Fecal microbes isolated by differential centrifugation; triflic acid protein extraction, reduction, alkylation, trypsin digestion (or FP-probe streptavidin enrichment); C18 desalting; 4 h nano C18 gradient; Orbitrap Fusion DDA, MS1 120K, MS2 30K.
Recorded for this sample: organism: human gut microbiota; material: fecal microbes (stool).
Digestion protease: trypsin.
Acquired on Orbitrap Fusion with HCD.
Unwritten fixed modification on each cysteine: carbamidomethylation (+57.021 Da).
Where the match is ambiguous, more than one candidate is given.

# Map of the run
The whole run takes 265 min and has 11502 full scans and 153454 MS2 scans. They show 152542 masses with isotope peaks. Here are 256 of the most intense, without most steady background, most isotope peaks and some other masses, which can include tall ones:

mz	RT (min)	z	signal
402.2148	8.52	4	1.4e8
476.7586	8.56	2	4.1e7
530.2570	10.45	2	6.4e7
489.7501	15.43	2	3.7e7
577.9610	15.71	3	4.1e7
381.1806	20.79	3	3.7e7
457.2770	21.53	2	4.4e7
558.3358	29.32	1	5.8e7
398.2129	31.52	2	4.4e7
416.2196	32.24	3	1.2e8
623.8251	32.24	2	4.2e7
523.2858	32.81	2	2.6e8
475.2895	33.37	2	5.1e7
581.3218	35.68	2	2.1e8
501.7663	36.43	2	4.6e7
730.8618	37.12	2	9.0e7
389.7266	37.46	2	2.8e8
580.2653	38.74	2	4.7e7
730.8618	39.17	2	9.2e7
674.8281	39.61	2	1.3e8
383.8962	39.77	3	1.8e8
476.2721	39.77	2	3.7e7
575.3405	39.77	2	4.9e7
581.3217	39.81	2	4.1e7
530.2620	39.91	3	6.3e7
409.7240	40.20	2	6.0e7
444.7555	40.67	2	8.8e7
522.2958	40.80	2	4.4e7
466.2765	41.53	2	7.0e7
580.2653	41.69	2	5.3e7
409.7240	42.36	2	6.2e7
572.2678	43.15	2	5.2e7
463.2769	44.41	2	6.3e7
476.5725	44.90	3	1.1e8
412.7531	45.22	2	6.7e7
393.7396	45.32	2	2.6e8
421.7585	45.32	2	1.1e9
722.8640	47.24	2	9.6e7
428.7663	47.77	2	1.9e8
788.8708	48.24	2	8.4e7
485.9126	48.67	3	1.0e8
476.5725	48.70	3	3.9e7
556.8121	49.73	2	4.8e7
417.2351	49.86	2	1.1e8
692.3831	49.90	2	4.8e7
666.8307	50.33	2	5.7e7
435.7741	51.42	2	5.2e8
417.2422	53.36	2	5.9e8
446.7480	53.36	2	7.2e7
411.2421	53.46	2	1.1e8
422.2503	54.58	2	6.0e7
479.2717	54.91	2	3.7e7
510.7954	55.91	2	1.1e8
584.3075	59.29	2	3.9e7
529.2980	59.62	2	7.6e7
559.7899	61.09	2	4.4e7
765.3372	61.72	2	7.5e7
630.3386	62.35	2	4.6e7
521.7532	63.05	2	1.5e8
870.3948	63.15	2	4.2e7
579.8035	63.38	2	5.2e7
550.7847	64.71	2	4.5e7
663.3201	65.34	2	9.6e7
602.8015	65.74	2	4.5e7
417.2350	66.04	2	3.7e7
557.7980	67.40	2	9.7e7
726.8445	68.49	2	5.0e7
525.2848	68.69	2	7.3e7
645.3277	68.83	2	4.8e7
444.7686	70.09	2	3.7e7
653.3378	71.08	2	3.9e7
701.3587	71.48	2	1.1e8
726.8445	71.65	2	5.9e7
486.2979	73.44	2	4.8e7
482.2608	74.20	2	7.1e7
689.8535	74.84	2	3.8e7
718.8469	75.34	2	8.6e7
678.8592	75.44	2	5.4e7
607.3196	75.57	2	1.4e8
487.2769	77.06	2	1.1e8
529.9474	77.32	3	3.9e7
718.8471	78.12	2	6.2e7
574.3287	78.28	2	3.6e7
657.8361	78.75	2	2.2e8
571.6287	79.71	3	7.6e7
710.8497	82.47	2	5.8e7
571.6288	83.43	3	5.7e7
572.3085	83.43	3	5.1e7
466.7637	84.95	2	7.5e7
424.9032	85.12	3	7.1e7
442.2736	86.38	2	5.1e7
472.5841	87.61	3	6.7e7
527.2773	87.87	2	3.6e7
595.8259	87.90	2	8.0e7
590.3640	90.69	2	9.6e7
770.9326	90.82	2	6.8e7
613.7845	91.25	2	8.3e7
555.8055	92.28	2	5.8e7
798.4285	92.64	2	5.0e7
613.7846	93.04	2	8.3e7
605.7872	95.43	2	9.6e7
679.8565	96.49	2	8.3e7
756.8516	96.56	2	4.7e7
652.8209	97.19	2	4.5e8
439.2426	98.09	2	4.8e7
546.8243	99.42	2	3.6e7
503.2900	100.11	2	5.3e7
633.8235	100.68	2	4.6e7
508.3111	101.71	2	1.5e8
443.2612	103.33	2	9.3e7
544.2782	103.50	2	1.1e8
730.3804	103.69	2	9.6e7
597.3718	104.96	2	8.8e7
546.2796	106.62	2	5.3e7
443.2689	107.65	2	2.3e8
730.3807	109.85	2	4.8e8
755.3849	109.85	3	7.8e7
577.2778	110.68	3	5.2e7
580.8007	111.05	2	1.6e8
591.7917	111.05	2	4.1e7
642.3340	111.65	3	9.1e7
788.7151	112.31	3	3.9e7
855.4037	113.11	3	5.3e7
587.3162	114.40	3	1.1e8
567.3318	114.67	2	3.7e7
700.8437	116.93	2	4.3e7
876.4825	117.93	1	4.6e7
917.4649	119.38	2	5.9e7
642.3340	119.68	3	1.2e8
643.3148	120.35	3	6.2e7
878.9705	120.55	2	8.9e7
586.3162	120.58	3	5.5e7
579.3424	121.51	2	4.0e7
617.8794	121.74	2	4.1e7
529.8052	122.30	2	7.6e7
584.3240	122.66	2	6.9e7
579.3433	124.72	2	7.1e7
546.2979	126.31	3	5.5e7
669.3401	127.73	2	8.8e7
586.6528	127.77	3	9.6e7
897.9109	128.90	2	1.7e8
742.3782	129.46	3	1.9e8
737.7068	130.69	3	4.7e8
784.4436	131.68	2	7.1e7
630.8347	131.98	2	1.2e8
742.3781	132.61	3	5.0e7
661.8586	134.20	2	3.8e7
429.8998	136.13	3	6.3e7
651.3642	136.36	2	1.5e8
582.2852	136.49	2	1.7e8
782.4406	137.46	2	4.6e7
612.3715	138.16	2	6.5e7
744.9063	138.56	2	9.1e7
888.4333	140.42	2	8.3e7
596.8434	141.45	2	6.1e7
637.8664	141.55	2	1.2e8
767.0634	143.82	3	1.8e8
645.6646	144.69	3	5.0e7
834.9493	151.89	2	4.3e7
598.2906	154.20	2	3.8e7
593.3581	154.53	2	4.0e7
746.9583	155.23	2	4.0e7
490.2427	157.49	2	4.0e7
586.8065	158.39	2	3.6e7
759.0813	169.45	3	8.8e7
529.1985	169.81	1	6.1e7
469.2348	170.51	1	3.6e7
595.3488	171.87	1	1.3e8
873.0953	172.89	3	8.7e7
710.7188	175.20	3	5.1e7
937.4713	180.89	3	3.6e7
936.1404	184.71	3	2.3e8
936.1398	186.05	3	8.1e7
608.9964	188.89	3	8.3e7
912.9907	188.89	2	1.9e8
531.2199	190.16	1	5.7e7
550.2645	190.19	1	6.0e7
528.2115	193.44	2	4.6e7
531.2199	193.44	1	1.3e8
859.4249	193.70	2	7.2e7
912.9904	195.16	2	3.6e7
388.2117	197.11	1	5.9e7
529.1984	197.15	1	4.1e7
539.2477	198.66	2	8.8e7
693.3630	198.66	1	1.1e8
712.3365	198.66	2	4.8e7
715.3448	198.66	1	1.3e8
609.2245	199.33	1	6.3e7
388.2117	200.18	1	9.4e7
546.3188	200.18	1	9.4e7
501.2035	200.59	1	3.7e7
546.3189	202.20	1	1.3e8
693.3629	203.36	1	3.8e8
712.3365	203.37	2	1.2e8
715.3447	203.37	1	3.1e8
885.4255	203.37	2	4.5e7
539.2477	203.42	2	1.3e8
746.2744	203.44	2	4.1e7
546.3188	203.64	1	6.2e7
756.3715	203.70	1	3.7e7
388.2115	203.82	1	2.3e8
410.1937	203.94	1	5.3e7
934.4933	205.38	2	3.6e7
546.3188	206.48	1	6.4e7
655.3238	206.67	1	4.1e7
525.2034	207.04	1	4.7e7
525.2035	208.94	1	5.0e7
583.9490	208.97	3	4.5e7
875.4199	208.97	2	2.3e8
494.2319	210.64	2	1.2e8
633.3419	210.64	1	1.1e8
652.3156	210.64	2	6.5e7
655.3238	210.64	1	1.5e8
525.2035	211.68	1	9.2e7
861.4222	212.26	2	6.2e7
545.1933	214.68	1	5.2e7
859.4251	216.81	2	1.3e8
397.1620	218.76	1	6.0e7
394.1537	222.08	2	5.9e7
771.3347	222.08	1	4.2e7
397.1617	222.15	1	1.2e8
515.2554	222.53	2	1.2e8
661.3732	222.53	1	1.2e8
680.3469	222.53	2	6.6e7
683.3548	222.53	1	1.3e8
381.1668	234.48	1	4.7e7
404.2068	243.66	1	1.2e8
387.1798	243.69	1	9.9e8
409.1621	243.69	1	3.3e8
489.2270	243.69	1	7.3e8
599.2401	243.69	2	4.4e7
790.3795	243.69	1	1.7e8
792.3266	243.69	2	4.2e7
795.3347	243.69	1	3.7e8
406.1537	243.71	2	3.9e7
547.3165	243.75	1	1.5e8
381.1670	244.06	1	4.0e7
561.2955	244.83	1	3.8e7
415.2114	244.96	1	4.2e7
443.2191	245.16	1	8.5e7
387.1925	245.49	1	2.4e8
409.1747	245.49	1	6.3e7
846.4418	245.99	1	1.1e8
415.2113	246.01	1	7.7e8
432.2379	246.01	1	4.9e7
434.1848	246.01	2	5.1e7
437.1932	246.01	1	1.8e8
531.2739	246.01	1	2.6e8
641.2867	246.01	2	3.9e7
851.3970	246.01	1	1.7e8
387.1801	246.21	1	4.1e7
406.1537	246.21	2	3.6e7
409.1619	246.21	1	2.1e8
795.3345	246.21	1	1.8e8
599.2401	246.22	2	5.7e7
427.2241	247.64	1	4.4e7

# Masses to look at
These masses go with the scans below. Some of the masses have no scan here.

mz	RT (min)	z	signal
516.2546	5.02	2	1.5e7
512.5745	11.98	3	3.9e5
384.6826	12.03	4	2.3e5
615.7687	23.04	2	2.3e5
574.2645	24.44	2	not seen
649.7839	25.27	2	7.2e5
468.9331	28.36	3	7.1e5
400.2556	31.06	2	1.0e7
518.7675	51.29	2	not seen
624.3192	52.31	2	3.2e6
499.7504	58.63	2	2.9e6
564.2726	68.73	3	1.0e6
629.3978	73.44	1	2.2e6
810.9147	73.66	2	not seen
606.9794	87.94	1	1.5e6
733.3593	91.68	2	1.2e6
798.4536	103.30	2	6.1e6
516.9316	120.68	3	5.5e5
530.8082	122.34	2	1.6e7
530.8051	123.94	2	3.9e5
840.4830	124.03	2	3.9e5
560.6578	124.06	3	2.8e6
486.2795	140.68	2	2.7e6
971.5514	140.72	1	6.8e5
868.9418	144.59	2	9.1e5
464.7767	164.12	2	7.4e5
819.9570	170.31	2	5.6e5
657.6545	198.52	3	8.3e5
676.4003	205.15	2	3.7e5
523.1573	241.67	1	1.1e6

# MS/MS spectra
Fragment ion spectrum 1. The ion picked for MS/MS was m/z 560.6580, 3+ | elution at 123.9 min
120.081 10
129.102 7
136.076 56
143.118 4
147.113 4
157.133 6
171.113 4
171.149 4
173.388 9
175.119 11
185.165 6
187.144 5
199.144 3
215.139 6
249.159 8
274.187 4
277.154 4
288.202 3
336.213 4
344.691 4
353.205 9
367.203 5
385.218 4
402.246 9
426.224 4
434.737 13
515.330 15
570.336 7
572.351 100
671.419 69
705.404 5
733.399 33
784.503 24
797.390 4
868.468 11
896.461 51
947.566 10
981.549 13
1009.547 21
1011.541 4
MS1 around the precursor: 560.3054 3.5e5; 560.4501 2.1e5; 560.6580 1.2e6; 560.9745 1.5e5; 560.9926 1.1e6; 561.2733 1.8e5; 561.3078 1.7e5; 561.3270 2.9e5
Annotated peaks: 175.119 [y1], 274.187 [y2], 402.246 [y3], 515.330 [y4], 572.351 [y5], 671.419 [y6], 336.213 [y6^2], 784.503 [y7], 947.566 [y8], 570.336 [b5], 733.399 [b6], 367.203 [b6^2], 896.461 [b7], 1009.547 [b8], 385.218 [y3-17], 120.081 [b2-17^2], 277.154 [b5-17^2], 705.404 [a6], 868.468 [a7], 981.549 [a8], 143.118 [int(GL-28)], 171.113 [int(GL)], 136.076 [immonium Y]
Putative peptide: VRVNTYYIVGLQVR - 99%

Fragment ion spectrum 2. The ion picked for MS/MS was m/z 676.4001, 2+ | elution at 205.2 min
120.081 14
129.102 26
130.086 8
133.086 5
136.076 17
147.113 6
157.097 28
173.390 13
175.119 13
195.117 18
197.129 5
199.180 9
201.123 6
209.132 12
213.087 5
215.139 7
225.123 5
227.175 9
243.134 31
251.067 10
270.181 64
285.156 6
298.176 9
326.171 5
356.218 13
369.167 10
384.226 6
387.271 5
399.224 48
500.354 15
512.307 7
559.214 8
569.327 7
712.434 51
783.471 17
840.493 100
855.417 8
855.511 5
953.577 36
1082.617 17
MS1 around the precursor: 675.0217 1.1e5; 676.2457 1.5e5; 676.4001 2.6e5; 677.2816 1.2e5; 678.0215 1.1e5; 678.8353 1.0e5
Annotated peaks: 175.119 [y1], 387.271 [y3], 500.354 [y4], 712.434 [y6], 783.471 [y7], 840.493 [y8], 953.577 [y9], 1082.617 [y10], 157.097 [b1], 270.181 [b2], 399.224 [b3], 512.307 [b4], 569.327 [b5], 129.102 [a1], 199.180 [int(II-28)], 213.087 [int(PD)], 215.139 [int(LE-28)], 225.123 [int(LE-18)], 227.175 [int(II)], 243.134 [int(LE)], 326.171 [int(PDI)], 356.218 [int(LEL)]
Putative peptide: (+43.01)-LLELGAPDIIVR - 90%

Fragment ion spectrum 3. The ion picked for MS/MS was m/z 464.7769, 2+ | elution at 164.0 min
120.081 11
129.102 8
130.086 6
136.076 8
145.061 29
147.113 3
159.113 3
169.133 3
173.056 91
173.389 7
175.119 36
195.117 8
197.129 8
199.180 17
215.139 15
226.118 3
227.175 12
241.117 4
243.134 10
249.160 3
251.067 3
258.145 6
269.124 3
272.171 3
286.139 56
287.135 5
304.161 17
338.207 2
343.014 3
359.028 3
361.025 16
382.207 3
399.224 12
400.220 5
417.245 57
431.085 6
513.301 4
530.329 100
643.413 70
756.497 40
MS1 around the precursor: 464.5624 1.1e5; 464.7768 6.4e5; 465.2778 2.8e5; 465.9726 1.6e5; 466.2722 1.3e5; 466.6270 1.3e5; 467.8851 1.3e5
Annotated peaks: 175.119 [y1], 304.161 [y2], 417.245 [y3], 530.329 [y4], 643.413 [y5], 756.497 [y6], 173.056 [b1], 286.139 [b2], 399.224 [b3], 287.135 [y2-17], 400.220 [y3-17], 513.301 [y4-17], 145.061 [a1], 258.145 [a2], 199.180 [int(LL-28)], 215.139 [int(LE-28)], 227.175 [int(LL)], 243.134 [int(LE)]
Putative peptide: (+43.01)-ELLLLER - 90%

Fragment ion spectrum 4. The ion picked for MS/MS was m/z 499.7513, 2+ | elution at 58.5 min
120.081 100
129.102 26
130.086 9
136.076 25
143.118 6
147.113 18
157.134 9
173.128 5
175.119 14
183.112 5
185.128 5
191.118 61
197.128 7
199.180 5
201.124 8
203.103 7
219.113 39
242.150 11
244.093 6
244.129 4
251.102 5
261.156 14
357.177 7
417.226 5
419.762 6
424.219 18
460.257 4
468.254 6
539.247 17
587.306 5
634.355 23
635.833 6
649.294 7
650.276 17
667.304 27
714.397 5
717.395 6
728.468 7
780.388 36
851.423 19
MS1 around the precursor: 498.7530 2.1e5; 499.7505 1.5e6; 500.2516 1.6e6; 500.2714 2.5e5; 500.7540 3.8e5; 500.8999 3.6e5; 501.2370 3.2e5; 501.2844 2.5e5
Annotated peaks: 147.113 [y1], 261.156 [y2], 424.219 [y3], 539.247 [y4], 667.304 [y5], 780.388 [y6], 851.423 [y7], 219.113 [b2], 460.257 [b4], 129.102 [y1-18], 130.086 [y1-17], 244.129 [y2-17], 649.294 [y5-18], 650.276 [y5-17], 191.118 [a2], 157.134 [int(AI-28)], 185.128 [int(AI)], 242.150 [int(IQ)], 244.093 [int(QD)], 357.177 [int(IQD)], 120.081 [immonium F], 136.076 [immonium Y]
Putative peptide: FAIQDYNK - 99%

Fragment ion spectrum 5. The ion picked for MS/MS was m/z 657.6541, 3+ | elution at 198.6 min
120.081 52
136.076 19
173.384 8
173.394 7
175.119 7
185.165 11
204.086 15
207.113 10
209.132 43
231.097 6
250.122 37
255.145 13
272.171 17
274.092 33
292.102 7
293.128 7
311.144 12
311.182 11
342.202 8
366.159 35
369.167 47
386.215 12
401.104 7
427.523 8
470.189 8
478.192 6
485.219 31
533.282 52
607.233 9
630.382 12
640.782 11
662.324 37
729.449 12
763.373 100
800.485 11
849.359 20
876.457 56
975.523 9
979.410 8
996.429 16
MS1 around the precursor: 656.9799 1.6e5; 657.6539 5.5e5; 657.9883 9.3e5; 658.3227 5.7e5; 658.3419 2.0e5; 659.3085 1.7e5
Annotated peaks: 175.119 [y1], 272.171 [y2], 386.215 [y3], 533.282 [y4], 763.373 [y6], 876.457 [y7], 975.523 [y8], 478.192 [b4], 607.233 [b5], 849.359 [b7], 996.429 [b8], 255.145 [y2-17], 979.410 [b8-17], 231.097 [int(SE(+14.02))], 120.081 [immonium F], 136.076 [immonium Y]
Putative peptide: YEGQEIEFVISE(+14.02)FNPR - 40% or something else - 60%

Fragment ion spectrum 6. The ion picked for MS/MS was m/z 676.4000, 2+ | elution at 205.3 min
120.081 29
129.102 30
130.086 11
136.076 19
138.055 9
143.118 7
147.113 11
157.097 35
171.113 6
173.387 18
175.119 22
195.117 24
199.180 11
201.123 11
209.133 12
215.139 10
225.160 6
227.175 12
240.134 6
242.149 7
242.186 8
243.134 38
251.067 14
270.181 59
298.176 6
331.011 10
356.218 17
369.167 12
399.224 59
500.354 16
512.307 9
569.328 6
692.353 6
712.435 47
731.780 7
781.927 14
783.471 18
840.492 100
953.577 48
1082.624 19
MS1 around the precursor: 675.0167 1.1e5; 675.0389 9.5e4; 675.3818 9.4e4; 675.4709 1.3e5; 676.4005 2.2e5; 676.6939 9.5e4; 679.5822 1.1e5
Same precursor as scan 2 and at about the same time. Shared peaks include scan 2's b5, y1, y4, y6, y7, y8, y9 and y10.
Annotated peaks: 175.119 [y1], 500.354 [y4], 712.435 [y6], 783.471 [y7], 840.492 [y8], 953.577 [y9], 1082.624 [y10], 157.097 [b1], 270.181 [b2], 399.224 [b3], 512.307 [b4], 569.328 [b5], 129.102 [a1], 242.186 [a2], 143.118 [int(LG-28)], 171.113 [int(LG)], 199.180 [int(II-28)], 215.139 [int(LE-28)], 227.175 [int(II)], 242.149 [int(LGA)], 243.134 [int(LE)], 356.218 [int(LEL)]
Putative peptide: (+43.01)-LLELGAPDIIVR - 90%

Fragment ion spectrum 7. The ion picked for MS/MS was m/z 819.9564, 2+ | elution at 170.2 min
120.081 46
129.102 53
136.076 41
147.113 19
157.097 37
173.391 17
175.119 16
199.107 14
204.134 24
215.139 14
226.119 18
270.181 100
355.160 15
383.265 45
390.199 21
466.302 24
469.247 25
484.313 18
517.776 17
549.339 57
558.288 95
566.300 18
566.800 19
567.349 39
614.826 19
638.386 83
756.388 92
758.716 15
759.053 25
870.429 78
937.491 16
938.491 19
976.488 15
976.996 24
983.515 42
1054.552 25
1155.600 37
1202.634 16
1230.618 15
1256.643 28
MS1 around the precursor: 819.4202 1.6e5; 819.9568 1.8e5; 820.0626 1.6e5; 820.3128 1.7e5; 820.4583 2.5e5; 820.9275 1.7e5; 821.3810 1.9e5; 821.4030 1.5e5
Annotated peaks: 147.113 [y1], 204.134 [y2], 390.199 [y4], 558.288 [y6], 756.388 [y8], 870.429 [y9], 983.515 [y10], 1054.552 [y11], 1155.600 [y12], 1256.643 [y13], 157.097 [b1], 270.181 [b2], 383.265 [b3], 484.313 [b4], 466.302 [b4-18], 567.349 [b5-18], 638.386 [b6-18], 129.102 [a1], 199.107 [int(PT)], 215.139 [int(LT)], 226.119 [int(PAG)], 355.160 [int(PAGE)]
Putative peptide: (+43.01)-LILTTAINPTPAGEGK - 90%

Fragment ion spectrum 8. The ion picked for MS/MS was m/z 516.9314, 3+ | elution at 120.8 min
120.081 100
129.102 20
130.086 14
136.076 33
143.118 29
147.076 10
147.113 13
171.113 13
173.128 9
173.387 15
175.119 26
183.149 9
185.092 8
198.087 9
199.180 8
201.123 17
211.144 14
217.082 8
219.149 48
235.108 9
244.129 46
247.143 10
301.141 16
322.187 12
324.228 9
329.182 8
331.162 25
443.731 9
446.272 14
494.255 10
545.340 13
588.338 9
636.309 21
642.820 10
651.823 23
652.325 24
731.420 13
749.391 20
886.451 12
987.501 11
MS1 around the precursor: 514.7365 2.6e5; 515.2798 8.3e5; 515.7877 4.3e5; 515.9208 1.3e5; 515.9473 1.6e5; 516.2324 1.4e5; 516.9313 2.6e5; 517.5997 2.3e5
Annotated peaks: 175.119 [y1], 322.187 [y2], 636.309 [y5], 749.391 [y6], 886.451 [y7], 443.731 [y7^2], 987.501 [y8], 494.255 [y8^2], 651.823 [y11^2], 247.143 [b2], 642.820 [y11-18^2], 219.149 [a2], 173.128 [int(TV-28)], 201.123 [int(TV)], 217.082 [int(DT)], 120.081 [immonium F], 652.325 [y11^2 iso1]
Putative peptide: FVDTVTHIANEFR - 99%

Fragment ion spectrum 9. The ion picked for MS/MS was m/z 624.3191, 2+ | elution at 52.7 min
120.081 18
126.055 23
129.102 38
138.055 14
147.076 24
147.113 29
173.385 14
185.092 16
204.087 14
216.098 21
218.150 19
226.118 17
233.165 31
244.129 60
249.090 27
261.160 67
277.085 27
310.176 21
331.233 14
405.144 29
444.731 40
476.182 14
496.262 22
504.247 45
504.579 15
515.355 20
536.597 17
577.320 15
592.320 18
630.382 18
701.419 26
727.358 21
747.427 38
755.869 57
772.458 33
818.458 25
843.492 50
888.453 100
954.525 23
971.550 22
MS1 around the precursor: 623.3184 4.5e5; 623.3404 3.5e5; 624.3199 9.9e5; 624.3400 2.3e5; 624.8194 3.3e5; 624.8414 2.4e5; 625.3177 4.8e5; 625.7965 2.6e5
Annotated peaks: 147.113 [y1], 218.150 [y2], 331.233 [y3], 515.355 [y5], 630.382 [y6], 701.419 [y7], 772.458 [y8], 843.492 [y9], 971.550 [y10], 277.085 [b2], 405.144 [b3], 476.182 [b4], 129.102 [y1-18], 954.525 [y10-17], 249.090 [a2], 592.320 [prec-64^2]
Putative peptide: M(+15.99)EQAAADAILAK - 99%

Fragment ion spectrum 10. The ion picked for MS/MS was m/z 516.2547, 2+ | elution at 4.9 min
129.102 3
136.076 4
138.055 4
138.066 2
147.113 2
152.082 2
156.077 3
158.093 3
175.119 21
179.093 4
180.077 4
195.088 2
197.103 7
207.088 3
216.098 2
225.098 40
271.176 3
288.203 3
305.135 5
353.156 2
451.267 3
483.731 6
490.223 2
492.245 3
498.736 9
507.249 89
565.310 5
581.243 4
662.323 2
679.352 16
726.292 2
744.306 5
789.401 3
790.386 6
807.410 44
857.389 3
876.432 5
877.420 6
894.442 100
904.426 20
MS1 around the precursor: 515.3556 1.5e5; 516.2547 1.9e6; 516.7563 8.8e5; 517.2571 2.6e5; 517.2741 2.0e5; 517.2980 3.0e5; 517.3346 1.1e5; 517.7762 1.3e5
Annotated peaks: 175.119 [y1], 288.203 [y2], 451.267 [y3], 565.310 [y4], 679.352 [y5], 807.410 [y6], 894.442 [y7], 225.098 [b2], 353.156 [b3], 581.243 [b5], 744.306 [b6], 857.389 [b7], 158.093 [y1-17], 271.176 [y2-17], 662.323 [y5-17], 790.386 [y6-17], 876.432 [y7-18], 877.420 [y7-17], 207.088 [b2-18], 726.292 [b6-18], 197.103 [a2], 507.249 [prec-18^2], 216.098 [int(SQ)], 136.076 [immonium Y]
Putative peptide: HSQNNYLR - 99%

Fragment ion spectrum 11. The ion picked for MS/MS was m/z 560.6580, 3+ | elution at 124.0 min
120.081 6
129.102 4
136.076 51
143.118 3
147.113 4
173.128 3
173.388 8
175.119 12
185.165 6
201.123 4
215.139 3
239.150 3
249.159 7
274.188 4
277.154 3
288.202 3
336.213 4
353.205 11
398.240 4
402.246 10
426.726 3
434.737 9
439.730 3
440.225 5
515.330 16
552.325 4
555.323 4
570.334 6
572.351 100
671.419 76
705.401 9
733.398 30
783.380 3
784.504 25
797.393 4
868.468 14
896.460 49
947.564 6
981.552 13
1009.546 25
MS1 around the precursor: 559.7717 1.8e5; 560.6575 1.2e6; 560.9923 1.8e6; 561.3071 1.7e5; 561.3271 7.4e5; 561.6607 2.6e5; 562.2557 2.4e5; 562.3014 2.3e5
The same precursor as scan 1 and at about the same time. The peaks in common include scan 1's y2, y3, y4, y5, y6, y6^2, y7 and y8.
Annotated peaks: 175.119 [y1], 274.188 [y2], 402.246 [y3], 515.330 [y4], 572.351 [y5], 671.419 [y6], 336.213 [y6^2], 784.504 [y7], 947.564 [y8], 570.334 [b5], 733.398 [b6], 896.460 [b7], 1009.546 [b8], 555.323 [y5-17], 239.150 [b2-17], 120.081 [b2-17^2], 552.325 [b5-18], 277.154 [b5-17^2], 439.730 [b7-18^2], 440.225 [b7-17^2], 705.401 [a6], 868.468 [a7], 981.552 [a8], 398.240 [int(VGLQ)], 136.076 [immonium Y]
Putative peptide: VRVNTYYIVGLQVR - 99%

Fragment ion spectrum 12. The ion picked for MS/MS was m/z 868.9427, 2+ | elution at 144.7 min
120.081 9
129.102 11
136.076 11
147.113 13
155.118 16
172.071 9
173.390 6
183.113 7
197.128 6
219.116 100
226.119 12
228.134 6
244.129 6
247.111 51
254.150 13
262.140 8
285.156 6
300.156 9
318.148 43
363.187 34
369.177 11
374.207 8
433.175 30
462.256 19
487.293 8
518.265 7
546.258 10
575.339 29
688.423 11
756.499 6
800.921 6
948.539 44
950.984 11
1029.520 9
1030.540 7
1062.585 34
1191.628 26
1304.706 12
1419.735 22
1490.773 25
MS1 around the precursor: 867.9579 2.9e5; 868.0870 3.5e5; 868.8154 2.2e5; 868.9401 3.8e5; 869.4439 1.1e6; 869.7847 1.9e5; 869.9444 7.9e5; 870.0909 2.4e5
Annotated peaks: 147.113 [y1], 262.140 [y2], 363.187 [y3], 462.256 [y4], 575.339 [y5], 688.423 [y6], 948.539 [y8], 1062.585 [y9], 1191.628 [y10], 1304.706 [y11], 1419.735 [y12], 1490.773 [y13], 247.111 [b2], 318.148 [b3], 433.175 [b4], 546.258 [b5], 129.102 [y1-18], 244.129 [y2-18], 183.113 [b2-64], 254.150 [b3-64], 369.177 [b4-64], 219.116 [a2], 518.265 [a5], 300.156 [int(ADL)], 374.207 [int(PYI)], 487.293 [int(PYIL)], 136.076 [immonium Y]
Putative peptide: M(+15.99)VADLENPYILVTDK - 99%

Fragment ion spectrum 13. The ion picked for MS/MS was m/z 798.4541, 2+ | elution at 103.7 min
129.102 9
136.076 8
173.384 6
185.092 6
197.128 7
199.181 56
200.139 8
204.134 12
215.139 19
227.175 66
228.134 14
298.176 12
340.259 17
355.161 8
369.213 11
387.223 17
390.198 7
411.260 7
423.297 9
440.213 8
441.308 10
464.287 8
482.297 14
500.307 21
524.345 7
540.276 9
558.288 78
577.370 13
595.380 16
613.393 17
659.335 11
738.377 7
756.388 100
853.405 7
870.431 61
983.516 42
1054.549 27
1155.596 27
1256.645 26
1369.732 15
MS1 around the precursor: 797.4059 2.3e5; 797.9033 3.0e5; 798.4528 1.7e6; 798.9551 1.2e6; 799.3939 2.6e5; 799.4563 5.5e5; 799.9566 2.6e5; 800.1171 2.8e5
Against scan 7, the neutral mass is about 43.00 Da lighter. The peaks in common include that scan's y4, y6, y8, y9, y10, y11, y12 and y13. Shifted by that mass: that scan's b2 to 227.175, b3 to 340.259, b4 to 441.308.
Annotated peaks: 204.134 [y2], 390.198 [y4], 558.288 [y6], 659.335 [y7], 756.388 [y8], 870.431 [y9], 983.516 [y10], 1054.549 [y11], 1155.596 [y12], 1256.645 [y13], 1369.732 [y14], 227.175 [b2], 340.259 [b3], 441.308 [b4], 613.393 [b6], 129.102 [y1-18], 540.276 [y6-18], 738.377 [y8-18], 853.405 [y9-17], 423.297 [b4-18], 524.345 [b5-18], 595.380 [b6-18], 199.181 [a2], 197.128 [int(LT-18)], 200.139 [int(IN-28)], 215.139 [int(LT)], 228.134 [int(IN)], 355.161 [int(PAGE)], 387.223 [int(LTTA)]
Putative peptide: LILTTAINPTPAGEGK - 99%

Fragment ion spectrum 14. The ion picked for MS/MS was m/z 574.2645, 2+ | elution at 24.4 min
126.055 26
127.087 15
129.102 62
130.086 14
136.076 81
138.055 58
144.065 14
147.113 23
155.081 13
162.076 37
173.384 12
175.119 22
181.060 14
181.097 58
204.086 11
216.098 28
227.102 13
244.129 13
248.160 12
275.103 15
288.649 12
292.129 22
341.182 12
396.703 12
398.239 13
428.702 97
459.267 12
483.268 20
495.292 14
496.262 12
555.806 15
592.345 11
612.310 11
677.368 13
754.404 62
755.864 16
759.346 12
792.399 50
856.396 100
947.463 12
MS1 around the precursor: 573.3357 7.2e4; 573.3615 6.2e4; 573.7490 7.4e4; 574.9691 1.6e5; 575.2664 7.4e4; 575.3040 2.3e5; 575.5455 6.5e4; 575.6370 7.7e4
Annotated peaks: 175.119 [y1], 483.268 [y4], 612.310 [y5], 759.346 [y6], 856.396 [y7], 428.702 [y7^2], 292.129 [b2], 792.399 [y7-64], 396.703 [y7-64^2], 275.103 [b2-17], 136.076 [immonium Y]
Putative peptide: YQPM(+15.99)EPNPR - 85% or something else - 15%

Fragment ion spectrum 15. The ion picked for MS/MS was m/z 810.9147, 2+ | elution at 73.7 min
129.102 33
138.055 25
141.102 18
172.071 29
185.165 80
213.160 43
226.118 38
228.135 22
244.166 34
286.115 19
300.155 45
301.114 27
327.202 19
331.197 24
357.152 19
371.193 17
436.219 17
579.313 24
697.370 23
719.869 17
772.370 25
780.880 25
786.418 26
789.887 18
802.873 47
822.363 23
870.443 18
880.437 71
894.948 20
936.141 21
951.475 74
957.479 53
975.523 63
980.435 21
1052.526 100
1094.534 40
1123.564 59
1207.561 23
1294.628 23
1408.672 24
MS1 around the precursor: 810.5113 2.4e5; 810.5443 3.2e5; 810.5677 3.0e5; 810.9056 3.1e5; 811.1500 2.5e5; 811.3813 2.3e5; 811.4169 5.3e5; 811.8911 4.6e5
Annotated peaks: 244.166 [y2], 331.197 [y3], 579.313 [y5], 880.437 [y8], 951.475 [y9], 1052.526 [y10], 1123.564 [y11], 1294.628 [y13], 1408.672 [y14], 213.160 [b2], 327.202 [b3], 129.102 [y1-18], 185.165 [a2], 172.071 [int(NG)], 228.135 [int(LN)], 286.115 [int(NGN)], 357.152 [int(NGNA)]
Putative peptide: VLNGNATAATEFTSPK - 99%

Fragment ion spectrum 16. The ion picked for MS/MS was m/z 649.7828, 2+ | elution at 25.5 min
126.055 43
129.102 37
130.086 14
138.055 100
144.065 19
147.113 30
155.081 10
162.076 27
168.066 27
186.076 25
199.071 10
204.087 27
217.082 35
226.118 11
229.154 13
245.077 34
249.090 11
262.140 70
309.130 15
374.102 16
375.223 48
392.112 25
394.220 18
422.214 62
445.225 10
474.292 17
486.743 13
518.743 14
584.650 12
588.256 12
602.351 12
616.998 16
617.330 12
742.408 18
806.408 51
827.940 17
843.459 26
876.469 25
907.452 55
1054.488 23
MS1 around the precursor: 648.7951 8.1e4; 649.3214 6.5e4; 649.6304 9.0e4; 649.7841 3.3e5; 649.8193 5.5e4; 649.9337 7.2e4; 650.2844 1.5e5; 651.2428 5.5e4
Annotated peaks: 147.113 [y1], 262.140 [y2], 375.223 [y3], 474.292 [y4], 602.351 [y5], 806.408 [y7], 907.452 [y8], 1054.488 [y9], 245.077 [b2], 392.112 [b3], 129.102 [y1-18], 130.086 [y1-17], 742.408 [y7-64], 843.459 [y8-64], 445.225 [y8-18^2], 518.743 [y9-18^2], 374.102 [b3-18], 217.082 [a2], 249.090 [int(M(+15.99)T)]
Putative peptide: DEM(+15.99)TGM(+15.99)QVIDK - 99%

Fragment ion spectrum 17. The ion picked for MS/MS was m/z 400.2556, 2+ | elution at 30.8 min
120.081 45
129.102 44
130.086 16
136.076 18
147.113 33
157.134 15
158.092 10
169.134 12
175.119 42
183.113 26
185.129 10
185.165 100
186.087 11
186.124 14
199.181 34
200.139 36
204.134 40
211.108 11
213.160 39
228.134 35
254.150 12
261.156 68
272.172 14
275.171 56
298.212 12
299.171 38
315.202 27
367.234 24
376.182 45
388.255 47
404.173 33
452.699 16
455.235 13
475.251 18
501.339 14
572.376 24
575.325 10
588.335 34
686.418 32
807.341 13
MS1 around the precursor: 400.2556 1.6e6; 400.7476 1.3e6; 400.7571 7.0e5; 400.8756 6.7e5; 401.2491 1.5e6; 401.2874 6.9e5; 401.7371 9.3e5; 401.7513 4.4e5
Annotated peaks: 147.113 [y1], 204.134 [y2], 275.171 [y3], 388.255 [y4], 501.339 [y5], 572.376 [y6], 686.418 [y7], 228.134 [b2], 299.171 [b3], 129.102 [y1-18], 130.086 [y1-17], 186.124 [y2-18], 211.108 [b2-17], 200.139 [a2], 298.212 [int(AII)]
Putative peptide: INAIIAGK - 99%

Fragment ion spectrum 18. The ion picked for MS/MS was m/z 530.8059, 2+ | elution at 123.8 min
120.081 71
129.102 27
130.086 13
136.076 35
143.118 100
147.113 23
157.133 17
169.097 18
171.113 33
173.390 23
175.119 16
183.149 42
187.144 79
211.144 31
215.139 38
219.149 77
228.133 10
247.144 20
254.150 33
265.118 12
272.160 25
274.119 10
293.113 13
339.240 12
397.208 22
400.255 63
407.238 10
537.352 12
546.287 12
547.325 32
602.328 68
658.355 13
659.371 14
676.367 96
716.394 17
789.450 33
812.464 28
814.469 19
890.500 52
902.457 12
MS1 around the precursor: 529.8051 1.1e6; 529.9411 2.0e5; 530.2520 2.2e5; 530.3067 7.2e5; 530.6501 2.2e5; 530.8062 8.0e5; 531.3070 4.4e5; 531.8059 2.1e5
Annotated peaks: 147.113 [y1], 400.255 [y4], 547.325 [y5], 676.367 [y6], 789.450 [y7], 890.500 [y8], 171.113 [b2], 272.160 [b3], 129.102 [y1-18], 130.086 [y1-17], 658.355 [y6-18], 254.150 [b3-18], 143.118 [a2], 187.144 [int(IT-28)], 215.139 [int(IT)], 120.081 [immonium F]
Putative peptide: GITIEFPGVK - 98%

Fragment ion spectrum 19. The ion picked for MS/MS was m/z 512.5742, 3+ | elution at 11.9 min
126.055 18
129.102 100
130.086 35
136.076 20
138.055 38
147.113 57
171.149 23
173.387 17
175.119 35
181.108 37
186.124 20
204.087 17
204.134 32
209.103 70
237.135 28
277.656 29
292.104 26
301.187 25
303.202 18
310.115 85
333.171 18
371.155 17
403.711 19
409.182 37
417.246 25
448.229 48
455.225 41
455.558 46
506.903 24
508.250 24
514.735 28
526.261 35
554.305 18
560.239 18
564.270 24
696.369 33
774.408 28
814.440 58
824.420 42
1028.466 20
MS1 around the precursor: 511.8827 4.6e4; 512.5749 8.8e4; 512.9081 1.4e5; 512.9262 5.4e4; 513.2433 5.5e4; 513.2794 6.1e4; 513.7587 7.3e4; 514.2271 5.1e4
Annotated peaks: 147.113 [y1], 204.134 [y2], 303.202 [y3], 417.246 [y4], 554.305 [y5], 277.656 [y5^2], 1028.466 [y9], 514.735 [y9^2], 564.270 [y10^2], 455.225 [y12^3], 310.115 [b3], 409.182 [b4], 508.250 [b5], 560.239 [b10^2], 129.102 [y1-18], 130.086 [y1-17], 186.124 [y2-18], 333.171 [y6-18^2], 292.104 [b3-18], 506.903 [prec-17^3], 455.558 [y12^3 iso1]
Putative peptide: GDHVVSEEEHNVGK - 99%

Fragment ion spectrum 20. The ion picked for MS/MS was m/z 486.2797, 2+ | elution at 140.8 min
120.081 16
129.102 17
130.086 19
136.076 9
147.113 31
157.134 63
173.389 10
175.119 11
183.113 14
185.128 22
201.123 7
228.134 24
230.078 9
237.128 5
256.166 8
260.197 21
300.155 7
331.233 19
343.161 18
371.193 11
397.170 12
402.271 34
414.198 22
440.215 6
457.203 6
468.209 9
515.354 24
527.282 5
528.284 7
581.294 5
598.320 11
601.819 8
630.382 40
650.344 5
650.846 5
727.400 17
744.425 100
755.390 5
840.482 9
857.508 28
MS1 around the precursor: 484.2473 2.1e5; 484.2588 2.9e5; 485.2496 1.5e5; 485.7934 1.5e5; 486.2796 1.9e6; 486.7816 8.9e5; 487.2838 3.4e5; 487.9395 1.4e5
Annotated peaks: 147.113 [y1], 260.197 [y2], 331.233 [y3], 402.271 [y4], 515.354 [y5], 630.382 [y6], 744.425 [y7], 857.508 [y8], 228.134 [b2], 457.203 [b4], 129.102 [y1-18], 130.086 [y1-17], 727.400 [y7-17], 840.482 [y8-17], 157.134 [int(LA-28)], 185.128 [int(LA)], 230.078 [int(ND)], 256.166 [int(LAA)], 300.155 [int(DLA)], 343.161 [int(LND)], 371.193 [int(DLAA)], 414.198 [int(NDLA)]
Putative peptide: (+43.01)-ALNDLAAIK - 85% or something else - 15%

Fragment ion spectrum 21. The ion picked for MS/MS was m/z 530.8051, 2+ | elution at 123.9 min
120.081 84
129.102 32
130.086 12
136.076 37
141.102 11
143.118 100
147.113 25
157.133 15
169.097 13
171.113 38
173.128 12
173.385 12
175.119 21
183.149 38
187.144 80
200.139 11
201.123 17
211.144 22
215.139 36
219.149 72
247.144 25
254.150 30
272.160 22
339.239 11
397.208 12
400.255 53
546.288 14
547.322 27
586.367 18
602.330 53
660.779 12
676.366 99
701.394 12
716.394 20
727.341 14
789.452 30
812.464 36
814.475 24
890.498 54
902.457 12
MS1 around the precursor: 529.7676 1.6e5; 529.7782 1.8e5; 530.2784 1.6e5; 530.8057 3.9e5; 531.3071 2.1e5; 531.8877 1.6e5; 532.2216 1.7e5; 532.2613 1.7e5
The same precursor as scan 18 and at about the same time. The peaks in common include scan 18's b2, b3, y1, y4, y5, y6, y7 and y8.
Annotated peaks: 147.113 [y1], 400.255 [y4], 547.322 [y5], 676.366 [y6], 789.452 [y7], 890.498 [y8], 171.113 [b2], 272.160 [b3], 129.102 [y1-18], 130.086 [y1-17], 254.150 [b3-18], 143.118 [a2], 187.144 [int(IT-28)], 215.139 [int(IT)], 120.081 [immonium F]
Putative peptide: GITIEFPGVK - 98%

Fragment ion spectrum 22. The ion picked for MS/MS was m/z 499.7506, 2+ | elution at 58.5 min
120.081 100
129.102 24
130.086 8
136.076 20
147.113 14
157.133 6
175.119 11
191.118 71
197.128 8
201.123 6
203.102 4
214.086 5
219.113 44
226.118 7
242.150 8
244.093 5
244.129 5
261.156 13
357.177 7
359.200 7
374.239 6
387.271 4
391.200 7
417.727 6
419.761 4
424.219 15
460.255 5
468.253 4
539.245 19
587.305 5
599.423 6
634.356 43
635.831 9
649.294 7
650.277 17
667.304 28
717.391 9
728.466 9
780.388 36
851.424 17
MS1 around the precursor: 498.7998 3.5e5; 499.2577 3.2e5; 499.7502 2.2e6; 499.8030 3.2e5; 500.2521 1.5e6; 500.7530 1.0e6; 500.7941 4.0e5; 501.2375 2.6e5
Same precursor as scan 4 and at about the same time. Recurring here: that scan's b4, y1, y2, y3, y4, y5, y6 and y7.
Annotated peaks: 147.113 [y1], 261.156 [y2], 424.219 [y3], 539.245 [y4], 667.304 [y5], 780.388 [y6], 851.424 [y7], 219.113 [b2], 460.255 [b4], 129.102 [y1-18], 130.086 [y1-17], 244.129 [y2-17], 649.294 [y5-18], 650.277 [y5-17], 191.118 [a2], 242.150 [int(IQ)], 244.093 [int(QD)], 357.177 [int(IQD)], 120.081 [immonium F], 136.076 [immonium Y]
Putative peptide: FAIQDYNK - 99%

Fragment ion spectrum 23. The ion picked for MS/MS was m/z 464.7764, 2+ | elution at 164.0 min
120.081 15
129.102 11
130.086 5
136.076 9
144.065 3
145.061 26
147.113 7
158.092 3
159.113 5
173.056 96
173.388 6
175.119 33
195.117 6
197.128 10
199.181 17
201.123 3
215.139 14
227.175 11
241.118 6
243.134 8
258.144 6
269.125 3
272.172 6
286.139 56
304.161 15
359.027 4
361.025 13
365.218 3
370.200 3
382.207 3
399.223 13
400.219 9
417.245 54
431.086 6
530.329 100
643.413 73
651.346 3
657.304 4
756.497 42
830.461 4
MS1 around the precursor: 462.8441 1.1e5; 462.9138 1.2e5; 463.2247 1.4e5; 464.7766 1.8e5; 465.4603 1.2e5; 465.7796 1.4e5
The same precursor as scan 3 and at about the same time. Recurring here: scan 3's b2, b3, y1, y2, y3, y4, y5 and y6.
Annotated peaks: 175.119 [y1], 304.161 [y2], 417.245 [y3], 530.329 [y4], 643.413 [y5], 756.497 [y6], 173.056 [b1], 286.139 [b2], 399.223 [b3], 158.092 [y1-17], 400.219 [y3-17], 145.061 [a1], 258.144 [a2], 199.181 [int(LL-28)], 215.139 [int(LE-28)], 227.175 [int(LL)], 243.134 [int(LE)]
Putative peptide: (+43.01)-ELLLLER - 90%

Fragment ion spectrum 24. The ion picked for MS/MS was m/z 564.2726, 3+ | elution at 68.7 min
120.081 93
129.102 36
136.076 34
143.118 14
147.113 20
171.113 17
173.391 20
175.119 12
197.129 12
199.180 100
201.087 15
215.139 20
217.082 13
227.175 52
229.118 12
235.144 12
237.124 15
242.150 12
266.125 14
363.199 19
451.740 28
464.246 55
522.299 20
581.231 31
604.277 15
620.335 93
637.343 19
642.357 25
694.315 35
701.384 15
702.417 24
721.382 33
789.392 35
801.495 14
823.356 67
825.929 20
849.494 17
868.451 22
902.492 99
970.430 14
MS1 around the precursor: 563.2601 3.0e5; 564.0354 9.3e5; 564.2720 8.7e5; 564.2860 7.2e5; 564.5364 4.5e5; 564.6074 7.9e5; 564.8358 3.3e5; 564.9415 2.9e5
Annotated peaks: 175.119 [y1], 363.199 [y3], 464.246 [y4], 620.335 [y6], 721.382 [y7], 868.451 [y8], 266.125 [b2], 581.231 [b5], 694.315 [b6], 823.356 [b7], 970.430 [b8], 120.081 [immonium F]
Putative peptide: HQEEGLEFTGVTTSR - 99%

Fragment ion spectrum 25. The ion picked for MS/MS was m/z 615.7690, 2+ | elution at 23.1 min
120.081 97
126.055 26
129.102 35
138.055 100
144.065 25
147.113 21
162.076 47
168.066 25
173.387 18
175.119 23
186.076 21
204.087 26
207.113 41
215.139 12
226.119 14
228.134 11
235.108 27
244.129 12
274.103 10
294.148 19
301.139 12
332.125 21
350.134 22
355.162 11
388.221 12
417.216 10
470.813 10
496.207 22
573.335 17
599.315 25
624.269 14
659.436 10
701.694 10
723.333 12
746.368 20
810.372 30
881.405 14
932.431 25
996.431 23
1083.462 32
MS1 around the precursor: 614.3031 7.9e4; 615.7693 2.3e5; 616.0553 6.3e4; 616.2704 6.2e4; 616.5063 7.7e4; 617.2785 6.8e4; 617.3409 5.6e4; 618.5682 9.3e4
Annotated peaks: 147.113 [y1], 294.148 [y2], 496.207 [y4], 624.269 [y5], 723.333 [y6], 810.372 [y7], 881.405 [y8], 996.431 [y9], 1083.462 [y10], 235.108 [b2], 350.134 [b3], 129.102 [y1-18], 746.368 [y7-64], 932.431 [y9-64], 332.125 [b3-18], 207.113 [a2], 228.134 [int(VQ)], 274.103 [int(SDA)], 120.081 [immonium F]
Putative peptide: FSDASVQSDM(+15.99)K - 99%

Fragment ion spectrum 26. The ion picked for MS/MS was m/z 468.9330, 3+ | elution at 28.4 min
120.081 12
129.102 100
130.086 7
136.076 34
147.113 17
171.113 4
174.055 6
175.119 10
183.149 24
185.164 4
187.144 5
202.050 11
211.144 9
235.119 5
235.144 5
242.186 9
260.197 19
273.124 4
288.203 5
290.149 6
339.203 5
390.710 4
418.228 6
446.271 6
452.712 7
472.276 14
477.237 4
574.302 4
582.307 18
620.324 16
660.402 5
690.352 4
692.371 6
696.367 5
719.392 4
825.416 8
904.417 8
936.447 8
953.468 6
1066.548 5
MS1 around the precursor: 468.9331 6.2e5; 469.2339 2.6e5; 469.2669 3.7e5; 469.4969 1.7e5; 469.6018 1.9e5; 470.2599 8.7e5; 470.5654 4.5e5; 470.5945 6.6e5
Annotated peaks: 147.113 [y1], 260.197 [y2], 472.276 [y4], 696.367 [y6], 825.416 [y7], 953.468 [y8], 477.237 [y8^2], 1066.548 [y9], 582.307 [y10^2], 242.186 [b2], 129.102 [y1-18], 130.086 [y1-17], 936.447 [y8-17], 339.203 [int(PLQ)]
Putative peptide: IKPLQESHPDLK - 99%

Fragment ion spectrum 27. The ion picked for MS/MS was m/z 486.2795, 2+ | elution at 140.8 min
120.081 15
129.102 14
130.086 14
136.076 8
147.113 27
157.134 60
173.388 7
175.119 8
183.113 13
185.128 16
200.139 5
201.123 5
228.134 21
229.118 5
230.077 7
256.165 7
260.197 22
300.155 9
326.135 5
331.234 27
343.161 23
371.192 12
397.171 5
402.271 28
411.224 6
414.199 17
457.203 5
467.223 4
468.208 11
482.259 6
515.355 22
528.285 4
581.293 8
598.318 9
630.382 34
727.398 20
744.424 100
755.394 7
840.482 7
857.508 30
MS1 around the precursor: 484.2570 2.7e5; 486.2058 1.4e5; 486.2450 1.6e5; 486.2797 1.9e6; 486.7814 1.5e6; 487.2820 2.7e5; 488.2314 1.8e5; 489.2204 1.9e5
Same precursor as scan 20 and at about the same time. Recurring here: scan 20's y1, y2, y3, y4, y5, y6, y7 and y8.
Annotated peaks: 147.113 [y1], 260.197 [y2], 331.234 [y3], 402.271 [y4], 515.355 [y5], 630.382 [y6], 744.424 [y7], 857.508 [y8], 228.134 [b2], 457.203 [b4], 129.102 [y1-18], 130.086 [y1-17], 727.398 [y7-17], 840.482 [y8-17], 200.139 [a2], 157.134 [int(LA-28)], 185.128 [int(LA)], 201.123 [int(DL-28)], 229.118 [int(DL)], 230.077 [int(ND)], 256.165 [int(LAA)], 300.155 [int(DLA)], 343.161 [int(LND)], 371.192 [int(DLAA)], 414.199 [int(NDLA)]
Putative peptide: (+43.01)-ALNDLAAIK - 80% or something else - 20%

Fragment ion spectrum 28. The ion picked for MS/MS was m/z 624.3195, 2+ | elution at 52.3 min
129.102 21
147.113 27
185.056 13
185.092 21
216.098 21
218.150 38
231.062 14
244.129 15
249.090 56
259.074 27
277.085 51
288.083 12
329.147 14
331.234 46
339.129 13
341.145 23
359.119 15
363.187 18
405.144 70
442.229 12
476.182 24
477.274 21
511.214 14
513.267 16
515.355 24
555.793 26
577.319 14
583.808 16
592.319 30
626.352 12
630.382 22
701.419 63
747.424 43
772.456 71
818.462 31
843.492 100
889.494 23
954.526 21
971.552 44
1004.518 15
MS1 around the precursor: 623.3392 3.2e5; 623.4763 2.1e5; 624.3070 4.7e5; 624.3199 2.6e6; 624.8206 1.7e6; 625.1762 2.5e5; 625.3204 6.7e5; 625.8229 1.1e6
Same precursor as scan 9 and at about the same time. The peaks in common include that scan's y2, y3, y5, y6, y7, y8, y9 and y10.
Annotated peaks: 147.113 [y1], 218.150 [y2], 331.234 [y3], 515.355 [y5], 630.382 [y6], 701.419 [y7], 772.456 [y8], 843.492 [y9], 971.552 [y10], 277.085 [b2], 405.144 [b3], 476.182 [b4], 129.102 [y1-18], 954.526 [y10-17], 477.274 [y10-18^2], 259.074 [b2-18], 341.145 [b3-64], 249.090 [a2], 592.319 [prec-64^2], 329.147 [int(EQA)]
Putative peptide: M(+15.99)EQAAADAILAK - 99%

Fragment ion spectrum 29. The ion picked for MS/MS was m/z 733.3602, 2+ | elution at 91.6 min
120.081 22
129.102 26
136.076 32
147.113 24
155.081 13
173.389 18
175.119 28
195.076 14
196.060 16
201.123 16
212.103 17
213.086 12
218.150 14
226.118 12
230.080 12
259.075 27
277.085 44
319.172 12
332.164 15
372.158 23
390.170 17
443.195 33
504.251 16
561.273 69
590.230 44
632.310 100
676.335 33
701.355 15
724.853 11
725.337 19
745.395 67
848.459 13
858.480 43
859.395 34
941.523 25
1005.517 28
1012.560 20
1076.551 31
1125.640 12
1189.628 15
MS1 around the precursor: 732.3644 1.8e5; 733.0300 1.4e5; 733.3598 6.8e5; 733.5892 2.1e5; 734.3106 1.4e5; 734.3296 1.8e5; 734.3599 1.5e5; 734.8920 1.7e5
Annotated peaks: 175.119 [y1], 319.172 [y3], 504.251 [y5], 561.273 [y6], 632.310 [y7], 745.395 [y8], 858.480 [y9], 1005.517 [y10], 1076.551 [y11], 1189.628 [y12], 277.085 [b2], 390.170 [b3], 941.523 [y10-64], 1125.640 [y12-64], 213.086 [b2-64], 259.075 [b2-18], 372.158 [b3-18], 443.195 [b4-18], 590.230 [b5-18], 724.853 [prec-17^2], 332.164 [int(M(+15.99)LA)]
Putative peptide: EM(+15.99)LAM(+15.99)ILAGGQGSR - 99%

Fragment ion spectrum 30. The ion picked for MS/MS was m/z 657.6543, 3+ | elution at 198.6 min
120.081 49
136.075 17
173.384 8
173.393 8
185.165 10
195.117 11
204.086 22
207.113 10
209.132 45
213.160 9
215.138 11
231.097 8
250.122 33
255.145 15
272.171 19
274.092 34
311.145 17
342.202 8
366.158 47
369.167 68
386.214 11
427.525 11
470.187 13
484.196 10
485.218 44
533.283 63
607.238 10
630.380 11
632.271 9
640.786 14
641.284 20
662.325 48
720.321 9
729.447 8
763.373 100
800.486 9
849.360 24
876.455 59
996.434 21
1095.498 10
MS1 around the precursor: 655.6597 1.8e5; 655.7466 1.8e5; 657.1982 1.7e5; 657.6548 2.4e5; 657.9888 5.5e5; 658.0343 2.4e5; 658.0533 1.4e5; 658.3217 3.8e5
Annotated peaks: 272.171 [y2], 386.214 [y3], 533.283 [y4], 763.373 [y6], 876.455 [y7], 607.238 [b5], 720.321 [b6], 849.360 [b7], 996.434 [b8], 1095.498 [b9], 255.145 [y2-17], 185.165 [int(VI-28)], 213.160 [int(VI)], 231.097 [int(SE(+14.02))], 120.081 [immonium F], 136.075 [immonium Y]
Putative peptide: YEGQEIEFVISE(+14.02)FNPR - 40% or something else - 60%

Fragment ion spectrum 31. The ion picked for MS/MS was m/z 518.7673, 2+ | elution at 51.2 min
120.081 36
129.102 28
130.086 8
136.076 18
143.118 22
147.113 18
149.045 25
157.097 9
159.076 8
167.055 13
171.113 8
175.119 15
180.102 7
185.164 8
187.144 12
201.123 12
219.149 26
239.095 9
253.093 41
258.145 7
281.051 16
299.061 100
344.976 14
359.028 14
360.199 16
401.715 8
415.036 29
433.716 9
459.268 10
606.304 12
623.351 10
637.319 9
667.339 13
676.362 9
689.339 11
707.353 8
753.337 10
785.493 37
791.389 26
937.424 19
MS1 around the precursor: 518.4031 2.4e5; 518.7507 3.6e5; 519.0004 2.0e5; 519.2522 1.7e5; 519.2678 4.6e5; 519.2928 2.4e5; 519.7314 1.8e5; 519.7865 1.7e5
Annotated peaks: 175.119 [y1], 360.199 [y3], 459.268 [y4], 606.304 [y5], 753.337 [y6], 433.716 [y7^2], 171.113 [b2], 689.339 [y6-64], 401.715 [y7-64^2], 143.118 [a2]
Putative peptide: GLLM(+15.99)M(+15.99)VGQR - 90%

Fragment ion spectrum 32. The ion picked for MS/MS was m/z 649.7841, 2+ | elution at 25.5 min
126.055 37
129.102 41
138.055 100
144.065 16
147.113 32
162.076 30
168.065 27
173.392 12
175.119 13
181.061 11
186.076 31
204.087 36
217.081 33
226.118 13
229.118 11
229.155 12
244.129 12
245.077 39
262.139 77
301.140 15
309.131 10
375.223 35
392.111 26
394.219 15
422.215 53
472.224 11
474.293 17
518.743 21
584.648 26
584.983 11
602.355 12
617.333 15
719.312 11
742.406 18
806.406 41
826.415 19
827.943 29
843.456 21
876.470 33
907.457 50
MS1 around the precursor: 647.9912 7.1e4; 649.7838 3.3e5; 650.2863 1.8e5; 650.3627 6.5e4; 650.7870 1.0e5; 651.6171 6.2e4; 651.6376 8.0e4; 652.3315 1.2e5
Same precursor as scan 16 and at about the same time. Shared peaks include that scan's b3, y1, y2, y3, y4, y5, y7 and y8.
Annotated peaks: 147.113 [y1], 262.139 [y2], 375.223 [y3], 474.293 [y4], 602.355 [y5], 806.406 [y7], 907.457 [y8], 245.077 [b2], 392.111 [b3], 129.102 [y1-18], 244.129 [y2-18], 742.406 [y7-64], 843.456 [y8-64], 518.743 [y9-18^2], 217.081 [a2]
Putative peptide: DEM(+15.99)TGM(+15.99)QVIDK - 99%

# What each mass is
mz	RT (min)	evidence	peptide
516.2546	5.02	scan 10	HSQNNYLR
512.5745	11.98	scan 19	GDHVVSEEEHNVGK
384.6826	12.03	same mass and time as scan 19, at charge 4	GDHVVSEEEHNVGK
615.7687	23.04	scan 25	FSDASVQSDM(+15.99)K
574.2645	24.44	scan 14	YQPM(+15.99)EPNPR
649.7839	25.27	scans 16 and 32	DEM(+15.99)TGM(+15.99)QVIDK
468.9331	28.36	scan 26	IKPLQESHPDLK
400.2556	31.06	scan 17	INAIIAGK
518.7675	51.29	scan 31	GLLM(+15.99)M(+15.99)VGQR
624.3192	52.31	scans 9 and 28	M(+15.99)EQAAADAILAK
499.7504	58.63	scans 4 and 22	FAIQDYNK
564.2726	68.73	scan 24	HQEEGLEFTGVTTSR
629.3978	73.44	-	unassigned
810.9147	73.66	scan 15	VLNGNATAATEFTSPK
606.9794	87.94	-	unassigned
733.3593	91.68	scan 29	EM(+15.99)LAM(+15.99)ILAGGQGSR
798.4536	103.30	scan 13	LILTTAINPTPAGEGK
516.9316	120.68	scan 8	FVDTVTHIANEFR
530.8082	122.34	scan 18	GITIEFPGVK
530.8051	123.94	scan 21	GITIEFPGVK
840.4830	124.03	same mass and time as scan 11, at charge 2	VRVNTYYIVGLQVR
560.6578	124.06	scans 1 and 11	VRVNTYYIVGLQVR
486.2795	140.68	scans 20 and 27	(+43.01)-ALNDLAAIK
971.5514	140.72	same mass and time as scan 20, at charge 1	(+43.01)-ALNDLAAIK
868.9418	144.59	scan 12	M(+15.99)VADLENPYILVTDK
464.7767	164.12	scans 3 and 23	(+43.01)-ELLLLER
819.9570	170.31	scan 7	(+43.01)-LILTTAINPTPAGEGK
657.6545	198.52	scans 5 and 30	YEGQEIEFVISE(+14.02)FNPR (only a guess)
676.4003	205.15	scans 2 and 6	(+43.01)-LLELGAPDIIVR
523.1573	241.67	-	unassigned